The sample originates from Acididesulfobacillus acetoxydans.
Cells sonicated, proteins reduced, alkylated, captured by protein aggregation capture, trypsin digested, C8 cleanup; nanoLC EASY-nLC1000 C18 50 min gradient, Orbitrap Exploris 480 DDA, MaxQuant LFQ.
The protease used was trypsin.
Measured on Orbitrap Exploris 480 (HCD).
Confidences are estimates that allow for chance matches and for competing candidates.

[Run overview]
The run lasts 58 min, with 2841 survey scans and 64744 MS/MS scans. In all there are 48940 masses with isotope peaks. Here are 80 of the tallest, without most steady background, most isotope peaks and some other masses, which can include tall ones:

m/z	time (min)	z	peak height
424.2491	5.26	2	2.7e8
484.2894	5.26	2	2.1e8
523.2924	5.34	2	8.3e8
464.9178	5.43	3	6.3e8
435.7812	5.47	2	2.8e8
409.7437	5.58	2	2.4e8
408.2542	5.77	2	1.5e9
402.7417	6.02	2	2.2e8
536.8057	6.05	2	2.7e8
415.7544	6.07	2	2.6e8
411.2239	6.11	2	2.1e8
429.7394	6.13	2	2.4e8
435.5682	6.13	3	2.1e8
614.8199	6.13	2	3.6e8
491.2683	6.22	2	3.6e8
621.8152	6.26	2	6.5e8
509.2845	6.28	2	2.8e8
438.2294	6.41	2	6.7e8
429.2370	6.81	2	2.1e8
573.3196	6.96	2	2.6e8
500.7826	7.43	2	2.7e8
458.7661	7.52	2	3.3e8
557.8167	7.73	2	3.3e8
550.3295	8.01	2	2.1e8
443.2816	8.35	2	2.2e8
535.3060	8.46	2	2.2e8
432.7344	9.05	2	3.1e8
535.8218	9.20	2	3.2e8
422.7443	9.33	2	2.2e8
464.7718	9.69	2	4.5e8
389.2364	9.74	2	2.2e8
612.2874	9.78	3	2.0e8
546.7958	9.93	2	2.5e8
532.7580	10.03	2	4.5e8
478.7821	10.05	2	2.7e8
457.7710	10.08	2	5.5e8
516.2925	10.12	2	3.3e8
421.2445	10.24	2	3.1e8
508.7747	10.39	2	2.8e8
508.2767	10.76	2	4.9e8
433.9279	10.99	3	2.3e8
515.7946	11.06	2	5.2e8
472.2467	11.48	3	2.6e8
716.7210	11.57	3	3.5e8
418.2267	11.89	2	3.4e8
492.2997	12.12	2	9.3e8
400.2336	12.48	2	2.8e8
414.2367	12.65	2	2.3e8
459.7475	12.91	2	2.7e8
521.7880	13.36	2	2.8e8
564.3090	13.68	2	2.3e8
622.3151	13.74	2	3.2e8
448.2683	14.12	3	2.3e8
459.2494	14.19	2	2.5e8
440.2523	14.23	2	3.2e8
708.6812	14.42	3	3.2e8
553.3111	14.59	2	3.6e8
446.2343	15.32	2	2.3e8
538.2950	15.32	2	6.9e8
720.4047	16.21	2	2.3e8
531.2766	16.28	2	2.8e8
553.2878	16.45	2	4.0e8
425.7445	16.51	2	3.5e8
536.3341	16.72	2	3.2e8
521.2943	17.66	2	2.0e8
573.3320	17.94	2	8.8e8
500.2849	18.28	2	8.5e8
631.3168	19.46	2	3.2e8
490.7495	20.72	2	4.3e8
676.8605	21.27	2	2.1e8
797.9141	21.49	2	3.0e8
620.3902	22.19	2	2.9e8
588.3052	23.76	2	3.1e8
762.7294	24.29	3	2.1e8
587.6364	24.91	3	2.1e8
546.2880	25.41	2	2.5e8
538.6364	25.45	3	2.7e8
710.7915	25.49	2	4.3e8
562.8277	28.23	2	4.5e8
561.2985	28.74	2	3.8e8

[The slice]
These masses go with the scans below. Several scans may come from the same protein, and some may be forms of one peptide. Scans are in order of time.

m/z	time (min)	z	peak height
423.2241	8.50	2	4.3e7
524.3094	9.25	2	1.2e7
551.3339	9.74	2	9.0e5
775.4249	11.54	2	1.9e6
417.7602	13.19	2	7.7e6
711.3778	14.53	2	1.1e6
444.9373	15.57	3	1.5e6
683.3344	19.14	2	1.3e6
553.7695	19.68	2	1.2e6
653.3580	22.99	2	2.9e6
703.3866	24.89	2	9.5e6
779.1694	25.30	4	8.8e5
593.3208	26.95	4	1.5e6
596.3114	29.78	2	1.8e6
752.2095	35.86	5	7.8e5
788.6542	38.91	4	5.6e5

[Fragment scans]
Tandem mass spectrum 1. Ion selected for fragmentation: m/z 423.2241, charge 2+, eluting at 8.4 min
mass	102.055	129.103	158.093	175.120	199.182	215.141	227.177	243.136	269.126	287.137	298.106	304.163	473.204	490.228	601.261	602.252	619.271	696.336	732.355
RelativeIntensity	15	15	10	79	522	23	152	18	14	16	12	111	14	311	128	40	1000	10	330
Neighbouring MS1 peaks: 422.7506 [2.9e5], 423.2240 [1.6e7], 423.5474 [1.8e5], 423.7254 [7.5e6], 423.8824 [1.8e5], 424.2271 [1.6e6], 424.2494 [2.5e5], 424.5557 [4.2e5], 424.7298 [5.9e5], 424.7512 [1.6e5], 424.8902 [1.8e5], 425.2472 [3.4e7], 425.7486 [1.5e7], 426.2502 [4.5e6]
Best match: LLEGEER
Est. probability: 99%
Peak identities:
m/z 619.271: y5
m/z 199.182: a2
m/z 732.355: y6
m/z 490.228: y4
m/z 227.177: b2
m/z 601.261: y5-H2O
m/z 304.163: y2
m/z 175.120: y1
m/z 215.141: internal LE-CO
m/z 243.136: internal LE
m/z 287.137: y2-NH3
m/z 102.055: immonium E
m/z 473.204: y4-NH3
m/z 158.093: y1-NH3

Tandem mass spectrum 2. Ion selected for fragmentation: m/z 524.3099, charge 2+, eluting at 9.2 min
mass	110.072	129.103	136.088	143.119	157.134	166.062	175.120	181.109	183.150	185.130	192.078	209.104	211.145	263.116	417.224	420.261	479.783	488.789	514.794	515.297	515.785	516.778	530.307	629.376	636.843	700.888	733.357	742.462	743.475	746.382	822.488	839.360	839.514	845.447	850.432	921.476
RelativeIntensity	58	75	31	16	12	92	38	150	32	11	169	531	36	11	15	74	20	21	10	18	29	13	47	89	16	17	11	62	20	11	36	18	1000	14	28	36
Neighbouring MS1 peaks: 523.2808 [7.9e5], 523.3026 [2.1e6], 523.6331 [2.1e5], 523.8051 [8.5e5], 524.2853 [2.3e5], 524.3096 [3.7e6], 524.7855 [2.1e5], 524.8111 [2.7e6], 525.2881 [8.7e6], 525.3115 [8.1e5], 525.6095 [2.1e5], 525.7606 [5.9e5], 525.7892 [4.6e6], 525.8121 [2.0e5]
Best match: AHPLVLNQR
Est. probability: 99%
Peak identities:
m/z 839.514: y7
m/z 209.104: b2
m/z 181.109: a2
m/z 629.376: y5
m/z 420.261: y7++
m/z 742.462: y6
m/z 110.072: immonium H
m/z 530.307: y4
m/z 175.120: y1
m/z 211.145: internal PL
m/z 822.488: y7-NH3
m/z 183.150: internal PL-CO
m/z 488.789: y8++
m/z 417.224: y3

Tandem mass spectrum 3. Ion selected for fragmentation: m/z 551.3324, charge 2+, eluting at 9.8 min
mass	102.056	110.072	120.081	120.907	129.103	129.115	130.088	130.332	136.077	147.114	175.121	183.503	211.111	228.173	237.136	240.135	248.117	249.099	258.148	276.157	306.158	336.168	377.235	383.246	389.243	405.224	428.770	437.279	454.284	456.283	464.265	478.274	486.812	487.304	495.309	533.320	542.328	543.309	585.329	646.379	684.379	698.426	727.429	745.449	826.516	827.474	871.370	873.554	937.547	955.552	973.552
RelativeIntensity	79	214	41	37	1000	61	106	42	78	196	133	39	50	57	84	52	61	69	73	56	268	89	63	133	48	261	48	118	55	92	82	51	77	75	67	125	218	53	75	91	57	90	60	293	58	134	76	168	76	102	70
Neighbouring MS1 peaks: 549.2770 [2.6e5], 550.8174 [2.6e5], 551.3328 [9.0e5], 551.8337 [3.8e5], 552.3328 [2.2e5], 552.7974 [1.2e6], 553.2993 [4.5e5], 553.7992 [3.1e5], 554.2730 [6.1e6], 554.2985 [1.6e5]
Best match: [+42.0106]-SVKVEKLEK
Est. probability: 99%
Peak identities:
m/z 129.103: y1-H2O
m/z 745.449: y6
m/z 542.328: precursor-H2O++
m/z 147.114: y1
m/z 873.554: y7
m/z 437.279: y7++
m/z 130.088: y1-NH3
m/z 955.552: b8
m/z 456.283: b4
m/z 646.379: y5
m/z 102.056: a1
m/z 486.812: y8++
m/z 937.547: b8-H2O
m/z 585.329: b5
m/z 258.148: y2-H2O
m/z 727.429: y6-H2O
m/z 826.516: b7
m/z 276.157: y2
m/z 478.274: b8++
m/z 211.111: b2-H2O
m/z 389.243: y3
m/z 428.770: y7-NH3++

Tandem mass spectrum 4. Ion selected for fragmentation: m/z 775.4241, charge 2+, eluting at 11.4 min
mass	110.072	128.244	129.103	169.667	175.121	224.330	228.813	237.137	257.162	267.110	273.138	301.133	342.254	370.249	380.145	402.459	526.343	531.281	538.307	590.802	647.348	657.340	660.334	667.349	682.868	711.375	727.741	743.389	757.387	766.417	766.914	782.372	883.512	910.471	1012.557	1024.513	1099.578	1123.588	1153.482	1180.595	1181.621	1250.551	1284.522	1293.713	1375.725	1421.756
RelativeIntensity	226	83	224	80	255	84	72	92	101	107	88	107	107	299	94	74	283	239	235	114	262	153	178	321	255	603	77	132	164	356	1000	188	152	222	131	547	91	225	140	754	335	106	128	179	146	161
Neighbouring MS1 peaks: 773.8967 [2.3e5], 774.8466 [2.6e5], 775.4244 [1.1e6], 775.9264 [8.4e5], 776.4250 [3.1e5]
Best match: KGALGVNKDESLYR
Est. probability: 99%
Peak identities:
m/z 766.914: precursor-NH3++
m/z 1180.595: y10
m/z 711.375: y13++
m/z 1024.513: y8
m/z 766.417: precursor-H2O++
m/z 667.349: y5
m/z 370.249: b4
m/z 526.343: b6
m/z 647.348: y11++
m/z 682.868: y12++
m/z 175.121: y1
m/z 538.307: y4
m/z 1123.588: y9
m/z 910.471: y7
m/z 782.372: y6
m/z 1293.713: y11
m/z 1421.756: y13
m/z 883.512: b9
m/z 1375.725: b13
m/z 1012.557: b10
m/z 590.802: y10++
m/z 342.254: a4
m/z 257.162: b3
m/z 1099.578: b11

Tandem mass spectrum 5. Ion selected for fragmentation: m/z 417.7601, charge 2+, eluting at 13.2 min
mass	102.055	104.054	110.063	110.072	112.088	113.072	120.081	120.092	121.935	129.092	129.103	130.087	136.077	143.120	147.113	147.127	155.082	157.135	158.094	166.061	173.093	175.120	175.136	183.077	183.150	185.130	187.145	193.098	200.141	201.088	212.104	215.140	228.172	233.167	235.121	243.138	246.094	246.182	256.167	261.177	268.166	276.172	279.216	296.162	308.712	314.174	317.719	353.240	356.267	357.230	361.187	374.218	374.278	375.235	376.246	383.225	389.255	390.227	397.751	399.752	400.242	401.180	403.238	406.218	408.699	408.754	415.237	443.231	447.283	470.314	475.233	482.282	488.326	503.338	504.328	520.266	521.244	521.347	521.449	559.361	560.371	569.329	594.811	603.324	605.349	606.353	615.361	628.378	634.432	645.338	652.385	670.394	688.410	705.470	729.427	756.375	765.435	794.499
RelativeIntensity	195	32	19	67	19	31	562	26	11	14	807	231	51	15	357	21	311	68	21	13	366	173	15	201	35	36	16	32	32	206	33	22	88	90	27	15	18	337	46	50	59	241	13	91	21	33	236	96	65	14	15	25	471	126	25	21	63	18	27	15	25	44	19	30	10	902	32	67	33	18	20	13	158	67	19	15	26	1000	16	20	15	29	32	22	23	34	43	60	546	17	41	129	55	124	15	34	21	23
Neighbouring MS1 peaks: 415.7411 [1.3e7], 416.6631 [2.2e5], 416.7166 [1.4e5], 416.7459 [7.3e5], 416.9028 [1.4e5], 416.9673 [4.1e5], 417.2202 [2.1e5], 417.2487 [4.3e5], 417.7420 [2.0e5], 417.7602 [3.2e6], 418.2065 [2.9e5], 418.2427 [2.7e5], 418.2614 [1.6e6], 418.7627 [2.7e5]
Best match: EALFKVK
Est. probability: 99%
Peak identities:
m/z 521.347: y4
m/z 408.754: precursor-H2O++
m/z 129.103: y1-H2O
m/z 120.081: immonium F
m/z 634.432: y5
m/z 374.278: y3
m/z 173.093: a2
m/z 147.113: y1
m/z 246.182: y2
m/z 276.172: internal FK
m/z 317.719: y5++
m/z 130.087: y1-NH3
m/z 201.088: b2
m/z 183.077: b2-H2O
m/z 102.055: a1
m/z 488.326: internal LFKV
m/z 670.394: b6-H2O
m/z 705.470: y6
m/z 353.240: y6++
m/z 296.162: b3-H2O
m/z 228.172: y2-H2O
m/z 157.135: internal AL-CO
m/z 443.231: b4-H2O
m/z 503.338: y4-H2O
m/z 356.267: y3-H2O
m/z 389.255: internal LFK
m/z 688.410: b6
m/z 261.177: y4++
m/z 185.130: internal AL
m/z 314.174: b3

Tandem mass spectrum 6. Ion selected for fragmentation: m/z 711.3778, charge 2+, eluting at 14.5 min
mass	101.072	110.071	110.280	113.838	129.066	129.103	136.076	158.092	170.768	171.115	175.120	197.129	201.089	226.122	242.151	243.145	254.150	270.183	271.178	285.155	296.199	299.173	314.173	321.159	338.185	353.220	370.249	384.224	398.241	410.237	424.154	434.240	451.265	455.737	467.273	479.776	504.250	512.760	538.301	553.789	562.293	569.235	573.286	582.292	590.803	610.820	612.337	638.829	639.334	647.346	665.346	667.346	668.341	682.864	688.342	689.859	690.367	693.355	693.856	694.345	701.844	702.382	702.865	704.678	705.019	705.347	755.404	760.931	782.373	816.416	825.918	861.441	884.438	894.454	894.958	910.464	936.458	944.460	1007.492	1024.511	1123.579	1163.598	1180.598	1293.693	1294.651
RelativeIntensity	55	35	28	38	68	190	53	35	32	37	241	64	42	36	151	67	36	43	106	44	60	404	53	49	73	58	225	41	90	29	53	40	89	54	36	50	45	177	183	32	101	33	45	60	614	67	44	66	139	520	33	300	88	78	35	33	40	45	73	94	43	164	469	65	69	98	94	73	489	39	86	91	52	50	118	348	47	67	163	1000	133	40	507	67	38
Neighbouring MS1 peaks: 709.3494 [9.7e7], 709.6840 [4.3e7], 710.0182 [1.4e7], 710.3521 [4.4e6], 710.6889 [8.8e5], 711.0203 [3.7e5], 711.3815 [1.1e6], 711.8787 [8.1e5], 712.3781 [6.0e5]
Compared with scan 4, the neutral mass is about 128.09 Da lighter. The peaks in common include scan 4's y7, y8, y9, y10, y10++, y11, y11++ and y12++. Moved by the same mass: that scan's b3 to 129.066 (b2 here), b4 to 242.151 (b3 here), b6 to 398.241 (b5 here), b9 to 755.404 (b8 here).
Best match: GALGVNKDESLYR
Est. probability: 99%
Peak identities:
m/z 1024.511: y8
m/z 590.803: y10++
m/z 647.346: y11++
m/z 1180.598: y10
m/z 782.373: y6
m/z 702.865: precursor-NH3++
m/z 299.173: b4
m/z 910.464: y7
m/z 667.346: y5
m/z 175.120: y1
m/z 370.249: a5
m/z 538.301: y4
m/z 512.760: y8++
m/z 1007.492: y8-NH3
m/z 242.151: b3
m/z 1123.579: y9
m/z 271.178: a4
m/z 562.293: y9++
m/z 755.404: b8
m/z 398.241: b5
m/z 451.265: y3
m/z 682.864: y12++
m/z 338.185: y2
m/z 129.066: b2
m/z 1293.693: y11
m/z 243.145: internal NK
m/z 638.829: y11-NH3++
m/z 582.292: y10-NH3++
m/z 101.072: a2
m/z 455.737: y7++
m/z 136.076: immonium Y
m/z 321.159: y2-NH3
m/z 504.250: y8-NH3++
m/z 270.183: internal LGV
m/z 384.224: internal LGVN
m/z 434.240: y3-NH3
m/z 171.115: internal LG
m/z 158.092: y1-NH3

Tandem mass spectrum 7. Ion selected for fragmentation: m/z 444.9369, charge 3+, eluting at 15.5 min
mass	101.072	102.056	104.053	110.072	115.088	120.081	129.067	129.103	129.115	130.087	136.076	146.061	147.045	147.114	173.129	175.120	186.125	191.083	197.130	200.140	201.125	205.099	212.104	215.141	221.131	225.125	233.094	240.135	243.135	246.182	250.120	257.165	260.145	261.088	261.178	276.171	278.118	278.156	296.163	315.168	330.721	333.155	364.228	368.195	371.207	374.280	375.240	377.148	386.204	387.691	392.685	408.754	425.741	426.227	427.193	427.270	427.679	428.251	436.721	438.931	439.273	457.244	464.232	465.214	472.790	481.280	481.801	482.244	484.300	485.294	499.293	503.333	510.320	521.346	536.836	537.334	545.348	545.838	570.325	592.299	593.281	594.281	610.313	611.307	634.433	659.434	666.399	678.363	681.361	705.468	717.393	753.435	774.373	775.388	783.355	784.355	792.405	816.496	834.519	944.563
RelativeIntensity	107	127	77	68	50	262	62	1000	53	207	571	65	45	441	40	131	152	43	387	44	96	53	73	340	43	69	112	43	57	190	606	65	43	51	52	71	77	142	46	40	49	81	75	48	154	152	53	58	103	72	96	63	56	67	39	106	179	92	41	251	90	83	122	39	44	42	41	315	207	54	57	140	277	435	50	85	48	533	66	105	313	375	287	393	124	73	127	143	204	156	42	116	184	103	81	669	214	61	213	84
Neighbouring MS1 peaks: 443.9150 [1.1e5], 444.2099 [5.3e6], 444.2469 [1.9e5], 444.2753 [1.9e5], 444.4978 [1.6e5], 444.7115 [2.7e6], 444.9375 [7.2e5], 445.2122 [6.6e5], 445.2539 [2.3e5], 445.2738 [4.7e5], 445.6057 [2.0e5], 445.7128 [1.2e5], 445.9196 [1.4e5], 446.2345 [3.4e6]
Relative to scan 5, the neutral mass is about 498.28 Da heavier. The peaks in common include that scan's y1, y2, y3, y4, y4++, y5 and y6.
Best match: ELAGKEALFKVK
Est. probability: 99%
Peak identities:
m/z 129.103: y1-H2O
m/z 545.838: y10++
m/z 147.114: y1
m/z 521.346: y4
m/z 611.307: b6-NH3
m/z 215.141: a2
m/z 610.313: b6-H2O
m/z 510.320: y9++
m/z 120.081: immonium F
m/z 438.931: precursor-H2O+++
m/z 834.519: y7
m/z 130.087: y1-NH3
m/z 681.361: b7-H2O
m/z 246.182: y2
m/z 705.468: y6
m/z 374.280: y3
m/z 503.333: y4-H2O
m/z 102.056: a1
m/z 634.433: y5
m/z 386.204: internal AGKE
m/z 537.334: y10-NH3++
m/z 364.228: y10+++
m/z 225.125: b2-H2O
m/z 408.754: y7-H2O++
m/z 816.496: y7-H2O
m/z 499.293: b5
m/z 243.135: b2
m/z 375.240: internal FKV
m/z 261.178: y4++
m/z 536.836: y10-H2O++
m/z 296.163: b3-H2O
m/z 481.280: b5-H2O
m/z 481.801: y8++
m/z 315.168: internal GKE

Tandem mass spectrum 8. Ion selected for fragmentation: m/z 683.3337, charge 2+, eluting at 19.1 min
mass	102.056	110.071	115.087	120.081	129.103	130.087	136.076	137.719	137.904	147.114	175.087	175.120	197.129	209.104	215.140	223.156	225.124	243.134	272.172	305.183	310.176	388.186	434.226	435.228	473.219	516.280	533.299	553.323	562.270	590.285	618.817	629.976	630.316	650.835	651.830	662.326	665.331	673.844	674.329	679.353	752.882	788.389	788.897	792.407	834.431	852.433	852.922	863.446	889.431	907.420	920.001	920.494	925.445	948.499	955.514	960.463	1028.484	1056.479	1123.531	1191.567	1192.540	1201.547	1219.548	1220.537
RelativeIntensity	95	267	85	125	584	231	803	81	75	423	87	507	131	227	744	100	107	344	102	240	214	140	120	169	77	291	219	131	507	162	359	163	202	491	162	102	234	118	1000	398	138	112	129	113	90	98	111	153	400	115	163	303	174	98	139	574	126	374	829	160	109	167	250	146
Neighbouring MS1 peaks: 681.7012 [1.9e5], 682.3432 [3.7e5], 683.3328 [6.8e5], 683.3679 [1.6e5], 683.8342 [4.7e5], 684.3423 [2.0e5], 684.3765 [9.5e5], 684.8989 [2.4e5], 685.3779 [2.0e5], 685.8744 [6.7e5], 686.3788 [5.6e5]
Best match: ELYAYREMYK
Est. probability: 99%
Peak identities:
m/z 674.329: precursor-H2O++
m/z 1123.531: y8
m/z 136.076: immonium Y
m/z 215.140: a2
m/z 129.103: y1-H2O
m/z 960.463: y7
m/z 562.270: y8++
m/z 147.114: y1
m/z 889.431: y6
m/z 1056.479: b8
m/z 618.817: y9++
m/z 243.134: b2
m/z 1219.548: b9
m/z 130.087: y1-NH3
m/z 310.176: y2
m/z 925.445: b7
m/z 1201.547: b9-H2O
m/z 388.186: b3-H2O
m/z 907.420: b7-H2O
m/z 225.124: b2-H2O
m/z 102.056: a1

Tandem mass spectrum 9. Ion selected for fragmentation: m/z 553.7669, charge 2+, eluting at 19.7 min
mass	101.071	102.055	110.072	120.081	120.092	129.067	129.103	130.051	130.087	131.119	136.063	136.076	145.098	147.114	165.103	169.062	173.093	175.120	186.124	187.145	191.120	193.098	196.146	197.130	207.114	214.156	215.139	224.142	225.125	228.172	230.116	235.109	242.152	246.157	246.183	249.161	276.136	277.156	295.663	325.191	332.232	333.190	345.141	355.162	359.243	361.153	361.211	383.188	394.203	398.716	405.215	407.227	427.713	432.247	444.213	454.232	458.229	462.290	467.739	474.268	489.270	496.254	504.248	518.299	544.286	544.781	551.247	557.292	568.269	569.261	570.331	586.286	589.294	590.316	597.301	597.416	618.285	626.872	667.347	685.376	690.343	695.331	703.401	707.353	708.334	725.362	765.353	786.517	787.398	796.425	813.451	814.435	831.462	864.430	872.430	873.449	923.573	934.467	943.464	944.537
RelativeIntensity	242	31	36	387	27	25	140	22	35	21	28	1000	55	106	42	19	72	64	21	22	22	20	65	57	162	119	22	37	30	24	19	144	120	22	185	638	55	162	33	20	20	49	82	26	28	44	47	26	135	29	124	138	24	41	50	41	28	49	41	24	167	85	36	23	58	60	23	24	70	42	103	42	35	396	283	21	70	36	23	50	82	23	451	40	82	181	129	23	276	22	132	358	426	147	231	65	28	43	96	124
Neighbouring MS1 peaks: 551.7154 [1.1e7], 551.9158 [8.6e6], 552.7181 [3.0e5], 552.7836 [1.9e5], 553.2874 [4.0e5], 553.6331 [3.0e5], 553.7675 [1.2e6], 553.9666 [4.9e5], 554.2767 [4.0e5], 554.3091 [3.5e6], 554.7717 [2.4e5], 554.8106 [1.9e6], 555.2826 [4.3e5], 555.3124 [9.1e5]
Best match: YAFQTYTGR
Est. probability: 99%
Peak identities:
m/z 136.076: immonium Y
m/z 120.081: immonium F
m/z 597.301: y5
m/z 101.071: immonium Q
m/z 872.430: y7
m/z 725.362: y6
m/z 207.114: a2
m/z 235.109: b2
m/z 943.464: y8
m/z 496.254: y4
m/z 708.334: y6-NH3
m/z 175.120: y1
m/z 333.190: y3
m/z 707.353: y6-H2O
m/z 427.713: y7-H2O++
Probably co-isolated: YLQLTGADVK, 2+, precursor 554.31. Ions: y1 147.114, y2 246.183, b2 277.156, y3 361.211, b3 405.215, y4 432.247, y5 489.270, b4 518.299, y6 590.316, y7 703.401, y8 831.462

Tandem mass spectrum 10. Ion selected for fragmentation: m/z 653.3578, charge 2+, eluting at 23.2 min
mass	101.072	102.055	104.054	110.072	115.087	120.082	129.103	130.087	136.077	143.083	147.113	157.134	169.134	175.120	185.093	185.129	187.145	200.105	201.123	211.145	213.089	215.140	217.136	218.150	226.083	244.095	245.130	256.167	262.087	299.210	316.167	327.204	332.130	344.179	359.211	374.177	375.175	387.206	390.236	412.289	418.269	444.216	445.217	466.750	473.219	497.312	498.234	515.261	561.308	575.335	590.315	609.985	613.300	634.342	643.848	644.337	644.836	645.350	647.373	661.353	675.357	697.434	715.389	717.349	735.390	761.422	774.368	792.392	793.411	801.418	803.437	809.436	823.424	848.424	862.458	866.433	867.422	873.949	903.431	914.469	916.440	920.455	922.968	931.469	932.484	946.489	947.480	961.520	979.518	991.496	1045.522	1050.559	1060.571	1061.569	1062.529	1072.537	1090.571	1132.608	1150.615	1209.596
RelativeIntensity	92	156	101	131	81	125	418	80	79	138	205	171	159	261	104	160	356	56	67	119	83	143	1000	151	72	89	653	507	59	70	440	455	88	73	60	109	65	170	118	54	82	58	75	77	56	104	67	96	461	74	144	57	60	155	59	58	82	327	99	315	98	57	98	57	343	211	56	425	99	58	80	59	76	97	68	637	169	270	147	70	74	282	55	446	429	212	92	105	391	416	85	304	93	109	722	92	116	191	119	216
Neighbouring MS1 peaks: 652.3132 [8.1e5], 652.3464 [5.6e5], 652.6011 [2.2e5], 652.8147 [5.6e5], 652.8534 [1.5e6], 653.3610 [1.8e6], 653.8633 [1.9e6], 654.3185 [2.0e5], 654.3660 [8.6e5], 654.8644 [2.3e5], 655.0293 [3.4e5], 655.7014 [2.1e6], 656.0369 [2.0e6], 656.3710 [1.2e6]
Best match: AALAIMTTDTVAK
Est. probability: 99%
Peak identities:
m/z 866.433: y8
m/z 256.167: b3
m/z 327.204: b4
m/z 129.103: y1-H2O
m/z 979.518: y9
m/z 735.390: y7
m/z 1050.559: y10
m/z 147.113: y1
m/z 634.342: y6
m/z 218.150: y2
m/z 143.083: b2
m/z 961.520: y9-H2O
m/z 104.054: immonium M
m/z 848.424: y8-H2O
m/z 418.269: y4
m/z 115.087: a2
m/z 130.087: y1-NH3
m/z 299.210: y3-H2O
m/z 201.123: y2-NH3

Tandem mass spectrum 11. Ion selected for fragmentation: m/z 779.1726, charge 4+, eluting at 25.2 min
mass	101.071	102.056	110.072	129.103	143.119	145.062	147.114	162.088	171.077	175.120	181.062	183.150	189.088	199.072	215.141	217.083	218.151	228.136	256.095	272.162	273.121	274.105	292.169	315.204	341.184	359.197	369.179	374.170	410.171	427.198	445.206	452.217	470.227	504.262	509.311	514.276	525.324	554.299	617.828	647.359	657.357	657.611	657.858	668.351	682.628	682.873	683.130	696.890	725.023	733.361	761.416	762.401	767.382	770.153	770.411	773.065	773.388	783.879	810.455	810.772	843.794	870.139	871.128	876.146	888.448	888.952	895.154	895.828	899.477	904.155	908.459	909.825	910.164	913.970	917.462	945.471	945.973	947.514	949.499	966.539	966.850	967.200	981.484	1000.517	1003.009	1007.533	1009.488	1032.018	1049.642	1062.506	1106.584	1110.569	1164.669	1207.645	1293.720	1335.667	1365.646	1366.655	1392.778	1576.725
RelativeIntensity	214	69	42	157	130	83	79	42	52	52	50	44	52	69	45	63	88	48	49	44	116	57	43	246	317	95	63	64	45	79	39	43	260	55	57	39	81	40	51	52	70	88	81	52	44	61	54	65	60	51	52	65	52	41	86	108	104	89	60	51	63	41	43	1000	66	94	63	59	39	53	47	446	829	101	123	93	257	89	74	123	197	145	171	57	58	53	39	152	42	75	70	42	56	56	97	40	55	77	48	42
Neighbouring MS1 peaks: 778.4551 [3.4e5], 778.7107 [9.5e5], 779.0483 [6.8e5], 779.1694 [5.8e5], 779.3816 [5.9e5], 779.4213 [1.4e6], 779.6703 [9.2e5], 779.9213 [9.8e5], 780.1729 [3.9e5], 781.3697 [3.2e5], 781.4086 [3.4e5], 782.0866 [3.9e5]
Best match: ESGITPVDRPEVDVVQVEDGKELIYKAK
Est. probability: 99%
Peak identities:
m/z 876.146: y23+++
m/z 910.164: y24+++ isotope
m/z 909.825: y24+++
m/z 470.227: b5-H2O
m/z 101.071: immonium Q
m/z 129.103: y1-H2O
m/z 966.539: y26+++
m/z 1293.720: y11
m/z 359.197: internal SGIT
m/z 218.151: y2
m/z 525.324: y9++
m/z 147.114: y1
m/z 102.056: a1
m/z 199.072: b2-H2O
m/z 696.890: y12++
m/z 369.179: b4-H2O
m/z 843.794: y22+++
m/z 217.083: b2
m/z 810.455: y14++
m/z 509.311: y4
m/z 274.105: b3
m/z 1164.669: y10
m/z 189.088: a2
m/z 647.359: y11++
m/z 810.772: y21+++
m/z 256.095: b3-H2O
m/z 1392.778: y12
m/z 272.162: internal GIT
m/z 1049.642: y9

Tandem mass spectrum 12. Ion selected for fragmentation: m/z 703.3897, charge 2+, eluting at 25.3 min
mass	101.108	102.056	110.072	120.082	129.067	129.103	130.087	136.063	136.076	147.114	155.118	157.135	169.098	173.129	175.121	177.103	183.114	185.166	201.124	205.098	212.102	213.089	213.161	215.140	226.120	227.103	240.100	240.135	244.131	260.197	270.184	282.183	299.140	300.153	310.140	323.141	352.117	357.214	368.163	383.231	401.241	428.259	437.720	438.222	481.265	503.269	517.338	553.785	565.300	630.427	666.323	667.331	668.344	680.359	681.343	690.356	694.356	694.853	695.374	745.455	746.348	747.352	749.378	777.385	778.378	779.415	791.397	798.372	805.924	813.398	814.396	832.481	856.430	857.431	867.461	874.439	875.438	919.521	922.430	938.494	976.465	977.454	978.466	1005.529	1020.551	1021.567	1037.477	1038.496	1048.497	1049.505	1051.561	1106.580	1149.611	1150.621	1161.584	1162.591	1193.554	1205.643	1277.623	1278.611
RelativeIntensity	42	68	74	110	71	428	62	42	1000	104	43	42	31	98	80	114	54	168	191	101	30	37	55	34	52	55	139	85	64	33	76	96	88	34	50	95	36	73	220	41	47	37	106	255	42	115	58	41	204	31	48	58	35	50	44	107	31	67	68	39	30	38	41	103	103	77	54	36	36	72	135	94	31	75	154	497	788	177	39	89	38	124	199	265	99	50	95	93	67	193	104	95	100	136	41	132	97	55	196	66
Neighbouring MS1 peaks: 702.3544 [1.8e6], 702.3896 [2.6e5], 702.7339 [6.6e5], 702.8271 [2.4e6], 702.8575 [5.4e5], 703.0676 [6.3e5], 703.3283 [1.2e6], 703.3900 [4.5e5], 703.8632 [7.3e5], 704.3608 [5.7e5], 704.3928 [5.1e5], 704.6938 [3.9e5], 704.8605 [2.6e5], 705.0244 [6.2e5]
Best match: VTVTPEVELGAYK
Est. probability: 99%
Peak identities:
m/z 136.076: immonium Y
m/z 129.103: y1-H2O
m/z 1005.529: y9
m/z 201.124: b2
m/z 503.269: y9++
m/z 147.114: y1
m/z 173.129: a2
m/z 282.183: b3-H2O
m/z 1106.580: y10
m/z 102.056: immonium E
m/z 130.087: y1-NH3
m/z 1205.643: y11
m/z 183.114: b2-H2O
m/z 680.359: y6
m/z 401.241: b4
m/z 101.108: immonium K
m/z 383.231: b4-H2O
m/z 553.785: y10++
Probably co-isolated: GFYYPPDPASYK, 2+, precursor 702.83. Ions: b2 205.098, b3 368.163, y5 565.300, y7 777.385, y8 874.439

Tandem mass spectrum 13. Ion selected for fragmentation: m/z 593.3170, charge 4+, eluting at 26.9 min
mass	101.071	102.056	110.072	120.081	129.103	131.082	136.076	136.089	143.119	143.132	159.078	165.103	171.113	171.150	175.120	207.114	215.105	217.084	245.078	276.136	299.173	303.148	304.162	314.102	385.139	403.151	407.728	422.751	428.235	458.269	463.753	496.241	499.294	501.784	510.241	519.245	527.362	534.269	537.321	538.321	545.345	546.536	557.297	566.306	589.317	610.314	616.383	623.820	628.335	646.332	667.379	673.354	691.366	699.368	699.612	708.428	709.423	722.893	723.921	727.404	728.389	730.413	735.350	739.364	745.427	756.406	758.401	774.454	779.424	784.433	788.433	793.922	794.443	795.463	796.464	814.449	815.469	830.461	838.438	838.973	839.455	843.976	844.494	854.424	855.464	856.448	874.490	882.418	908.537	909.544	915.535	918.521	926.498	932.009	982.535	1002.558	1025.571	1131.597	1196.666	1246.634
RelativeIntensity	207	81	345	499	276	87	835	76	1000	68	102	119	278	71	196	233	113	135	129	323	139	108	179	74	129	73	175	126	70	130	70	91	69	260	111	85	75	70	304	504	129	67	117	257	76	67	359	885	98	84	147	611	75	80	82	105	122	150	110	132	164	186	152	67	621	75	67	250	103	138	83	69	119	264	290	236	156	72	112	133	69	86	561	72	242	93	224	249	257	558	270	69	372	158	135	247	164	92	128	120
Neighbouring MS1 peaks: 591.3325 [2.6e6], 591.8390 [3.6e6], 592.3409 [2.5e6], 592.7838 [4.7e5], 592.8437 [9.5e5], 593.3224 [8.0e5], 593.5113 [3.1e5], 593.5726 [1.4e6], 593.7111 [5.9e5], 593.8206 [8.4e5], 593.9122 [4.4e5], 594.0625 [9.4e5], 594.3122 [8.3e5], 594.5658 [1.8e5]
Best match: GLQVEKEAAVVDESAVEAELKR
Est. probability: 90%
Peak identities:
m/z 143.119: a2
m/z 623.820: y11++
m/z 745.427: y6
m/z 673.354: y12++
m/z 844.494: y7
m/z 926.498: b9
m/z 616.383: y5
m/z 171.113: b2
m/z 915.535: y8
m/z 501.784: y9++
m/z 566.306: y10++
m/z 1002.558: y9
m/z 855.464: b8
m/z 101.071: immonium Q
m/z 175.120: y1
m/z 1025.571: b10
m/z 728.389: y6-NH3
m/z 722.893: y13++
m/z 299.173: b3
m/z 784.433: b7
m/z 217.084: internal ES
m/z 727.404: y6-H2O
m/z 458.269: y8++
m/z 245.078: internal DE
m/z 545.345: y4
m/z 422.751: y7++
m/z 1246.634: y11
m/z 557.297: y10-H2O++
m/z 215.105: internal VD
m/z 838.438: b8-NH3
m/z 159.078: internal SA
m/z 1131.597: y10
m/z 131.082: internal SA-CO
m/z 102.056: immonium E
m/z 691.366: y19+++
m/z 403.151: internal DESA
m/z 463.753: b9++
m/z 428.235: b8++
m/z 793.922: y15++
m/z 758.401: y14++

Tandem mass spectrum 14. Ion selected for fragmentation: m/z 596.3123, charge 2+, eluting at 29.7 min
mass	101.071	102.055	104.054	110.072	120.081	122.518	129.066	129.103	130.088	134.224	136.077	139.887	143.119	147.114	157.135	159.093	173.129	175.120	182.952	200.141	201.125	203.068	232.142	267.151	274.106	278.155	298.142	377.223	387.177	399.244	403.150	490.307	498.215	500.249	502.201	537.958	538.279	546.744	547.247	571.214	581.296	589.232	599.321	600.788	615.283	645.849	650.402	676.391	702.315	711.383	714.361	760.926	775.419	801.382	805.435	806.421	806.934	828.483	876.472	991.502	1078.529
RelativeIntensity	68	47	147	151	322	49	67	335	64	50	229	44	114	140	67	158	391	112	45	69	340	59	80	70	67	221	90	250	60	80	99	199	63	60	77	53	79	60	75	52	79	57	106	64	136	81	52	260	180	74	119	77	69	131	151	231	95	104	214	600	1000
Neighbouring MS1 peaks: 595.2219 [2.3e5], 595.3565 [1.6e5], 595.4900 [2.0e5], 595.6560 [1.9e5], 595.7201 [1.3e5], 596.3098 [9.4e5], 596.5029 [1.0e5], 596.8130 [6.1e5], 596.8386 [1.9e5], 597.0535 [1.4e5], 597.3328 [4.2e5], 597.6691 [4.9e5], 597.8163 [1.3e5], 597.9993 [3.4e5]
Best match: ISDAEWLVMK
Est. probability: 99%
Peak identities:
m/z 1078.529: y9
m/z 991.502: y8
m/z 173.129: a2
m/z 201.125: b2
m/z 129.103: y1-H2O
m/z 676.391: y5
m/z 377.223: y3
m/z 278.155: y2
m/z 876.472: y7
m/z 490.307: y4
m/z 702.315: b6
m/z 159.093: immonium W
m/z 805.435: y6
m/z 104.054: immonium M
m/z 147.114: y1
m/z 403.150: internal SDAE
m/z 298.142: b3-H2O
m/z 399.244: internal WLV
m/z 502.201: internal DAEW
m/z 274.106: internal SDA
m/z 130.088: y1-NH3
m/z 203.068: internal SD
m/z 102.055: immonium E

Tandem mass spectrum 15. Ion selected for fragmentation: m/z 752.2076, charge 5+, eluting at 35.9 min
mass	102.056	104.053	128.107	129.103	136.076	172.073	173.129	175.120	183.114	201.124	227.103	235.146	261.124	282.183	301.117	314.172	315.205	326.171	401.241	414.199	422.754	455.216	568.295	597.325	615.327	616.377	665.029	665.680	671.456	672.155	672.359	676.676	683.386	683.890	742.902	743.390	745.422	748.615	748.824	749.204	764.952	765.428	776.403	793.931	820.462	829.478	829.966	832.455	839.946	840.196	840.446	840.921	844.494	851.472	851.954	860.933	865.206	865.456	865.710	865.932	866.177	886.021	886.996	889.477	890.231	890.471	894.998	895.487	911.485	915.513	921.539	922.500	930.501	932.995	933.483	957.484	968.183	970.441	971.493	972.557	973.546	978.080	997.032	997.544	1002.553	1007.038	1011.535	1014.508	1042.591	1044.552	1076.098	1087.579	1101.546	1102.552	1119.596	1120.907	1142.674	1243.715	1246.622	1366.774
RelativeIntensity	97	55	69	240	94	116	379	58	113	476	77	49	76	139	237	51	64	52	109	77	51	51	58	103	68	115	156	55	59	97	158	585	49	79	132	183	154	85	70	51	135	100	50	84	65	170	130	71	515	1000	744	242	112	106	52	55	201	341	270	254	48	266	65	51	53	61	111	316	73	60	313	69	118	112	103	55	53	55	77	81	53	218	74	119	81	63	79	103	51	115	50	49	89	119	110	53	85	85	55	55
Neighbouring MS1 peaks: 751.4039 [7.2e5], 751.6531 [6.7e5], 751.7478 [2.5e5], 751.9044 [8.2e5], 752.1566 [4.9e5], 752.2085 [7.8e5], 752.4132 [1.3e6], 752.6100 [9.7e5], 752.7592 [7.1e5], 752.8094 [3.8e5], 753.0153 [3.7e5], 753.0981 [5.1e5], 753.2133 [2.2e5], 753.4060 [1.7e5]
Relative to scan 13, this peptide measures about 1386.76 Da heavier. Recurring here: scan 13's y1, y5, y6, y7, y7++, y9, y11 and y15++.
Best match: VTVTPEVELGAYKGLQVEKEAAVVDESAVEAELKR
Est. probability: 90%
Peak identities:
m/z 201.124: b2
m/z 173.129: a2
m/z 745.422: y6
m/z 282.183: b3-H2O
m/z 930.501: y26+++
m/z 616.377: y5
m/z 183.114: b2-H2O
m/z 844.494: y7
m/z 1119.596: y31+++
m/z 401.241: b4
m/z 102.056: immonium E
m/z 136.076: immonium Y
m/z 748.615: precursor-H2O^5
m/z 793.931: y15++
m/z 1002.553: y9
m/z 911.485: y25+++
m/z 922.500: y17++
m/z 615.327: y17+++
m/z 915.513: y8
m/z 175.120: y1
m/z 1246.622: y11
m/z 968.183: y27+++
m/z 422.754: y7++

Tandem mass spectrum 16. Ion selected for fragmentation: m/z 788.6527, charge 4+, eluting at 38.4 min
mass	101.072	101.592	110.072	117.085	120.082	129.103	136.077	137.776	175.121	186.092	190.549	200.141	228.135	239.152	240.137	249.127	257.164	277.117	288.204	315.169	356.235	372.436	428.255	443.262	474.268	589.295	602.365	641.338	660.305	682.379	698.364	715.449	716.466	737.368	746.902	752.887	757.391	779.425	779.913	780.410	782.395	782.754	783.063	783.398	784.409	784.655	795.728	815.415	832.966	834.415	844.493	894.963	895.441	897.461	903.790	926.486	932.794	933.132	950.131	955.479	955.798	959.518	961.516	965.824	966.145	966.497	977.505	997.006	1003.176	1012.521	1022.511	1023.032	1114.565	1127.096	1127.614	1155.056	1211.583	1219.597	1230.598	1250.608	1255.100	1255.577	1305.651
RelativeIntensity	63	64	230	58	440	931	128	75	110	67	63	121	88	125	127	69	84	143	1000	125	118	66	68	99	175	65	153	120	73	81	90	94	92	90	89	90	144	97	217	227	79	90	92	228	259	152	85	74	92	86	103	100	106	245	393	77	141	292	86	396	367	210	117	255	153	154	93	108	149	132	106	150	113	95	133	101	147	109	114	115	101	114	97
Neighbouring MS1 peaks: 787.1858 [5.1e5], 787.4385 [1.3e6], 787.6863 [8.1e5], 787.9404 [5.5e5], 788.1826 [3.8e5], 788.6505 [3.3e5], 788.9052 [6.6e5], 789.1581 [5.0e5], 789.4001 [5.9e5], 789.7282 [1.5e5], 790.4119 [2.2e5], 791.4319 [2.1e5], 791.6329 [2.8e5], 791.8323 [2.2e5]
Best match: KQVSPLDDEFAKDVSEFGSLDELKADIR
Est. probability: 99%
Peak identities:
m/z 288.204: y2
m/z 120.082: immonium F
m/z 955.479: b26+++
m/z 903.790: y24+++
m/z 933.132: y25+++ isotope
m/z 965.824: y26+++
m/z 897.461: y16++
m/z 959.518: y8
m/z 474.268: y4
m/z 602.365: y5
m/z 932.794: y25+++
m/z 240.137: b2-NH3
m/z 315.169: internal QVS
m/z 239.152: y6+++
m/z 641.338: y17+++
m/z 356.235: b3
m/z 961.516: y17++
m/z 1230.598: b11
m/z 175.121: y1
m/z 997.006: y18++
m/z 844.493: y7
m/z 443.262: b4
m/z 715.449: y6
m/z 737.368: b13++
m/z 257.164: b2
m/z 428.255: internal LKAD
m/z 101.072: immonium Q

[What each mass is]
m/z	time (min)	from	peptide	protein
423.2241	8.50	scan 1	LLEGEER	tig
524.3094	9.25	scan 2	AHPLVLNQR	argJ
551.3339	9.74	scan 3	[+42.0106]-SVKVEKLEK	tig
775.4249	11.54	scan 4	KGALGVNKDESLYR	Penicillinase repressor (A0A8S0XAQ8)
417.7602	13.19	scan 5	EALFKVK	tig
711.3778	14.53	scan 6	GALGVNKDESLYR	Penicillinase repressor (A0A8S0XAQ8)
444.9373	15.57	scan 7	ELAGKEALFKVK	tig
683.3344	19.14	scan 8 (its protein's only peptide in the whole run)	ELYAYREMYK	Transport permease protein (A0A8S0VVI5) (rests on one peptide)
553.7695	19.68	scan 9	YAFQTYTGR	Peptidase M20 (A0A8S0WFG8)
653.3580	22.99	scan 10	AALAIMTTDTVAK	argJ
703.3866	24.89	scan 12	VTVTPEVELGAYK	tig
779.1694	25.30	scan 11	ESGITPVDRPEVDVVQVEDGKELIYKAK	tig
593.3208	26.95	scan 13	GLQVEKEAAVVDESAVEAELKR	tig
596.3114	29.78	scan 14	ISDAEWLVMK	Penicillinase repressor (A0A8S0XAQ8)
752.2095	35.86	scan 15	VTVTPEVELGAYKGLQVEKEAAVVDESAVEAELKR	tig
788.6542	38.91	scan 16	KQVSPLDDEFAKDVSEFGSLDELKADIR	tig

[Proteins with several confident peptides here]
- Scans 1, 3, 5, 7, 11, 12, 13, 15 and 16: 9 peptides of Trigger factor (tig, A0A8S0Y1G2). These scans cover residues 2-10, 82-144, 227-238, 245-272 and 275-281 of its 427 residues.
- Scans 2 and 10: 2 peptides of Arginine biosynthesis bifunctional protein ArgJ (argJ, A0A8S0XAR5). These scans cover residues 82-90 and 217-229 of its 470 residues.
- Scans 4, 6 and 14: 3 peptides of Penicillinase repressor (DEACI_0898, A0A8S0XAQ8). These scans cover residues 8-17 and 55-68 of its 125 residues.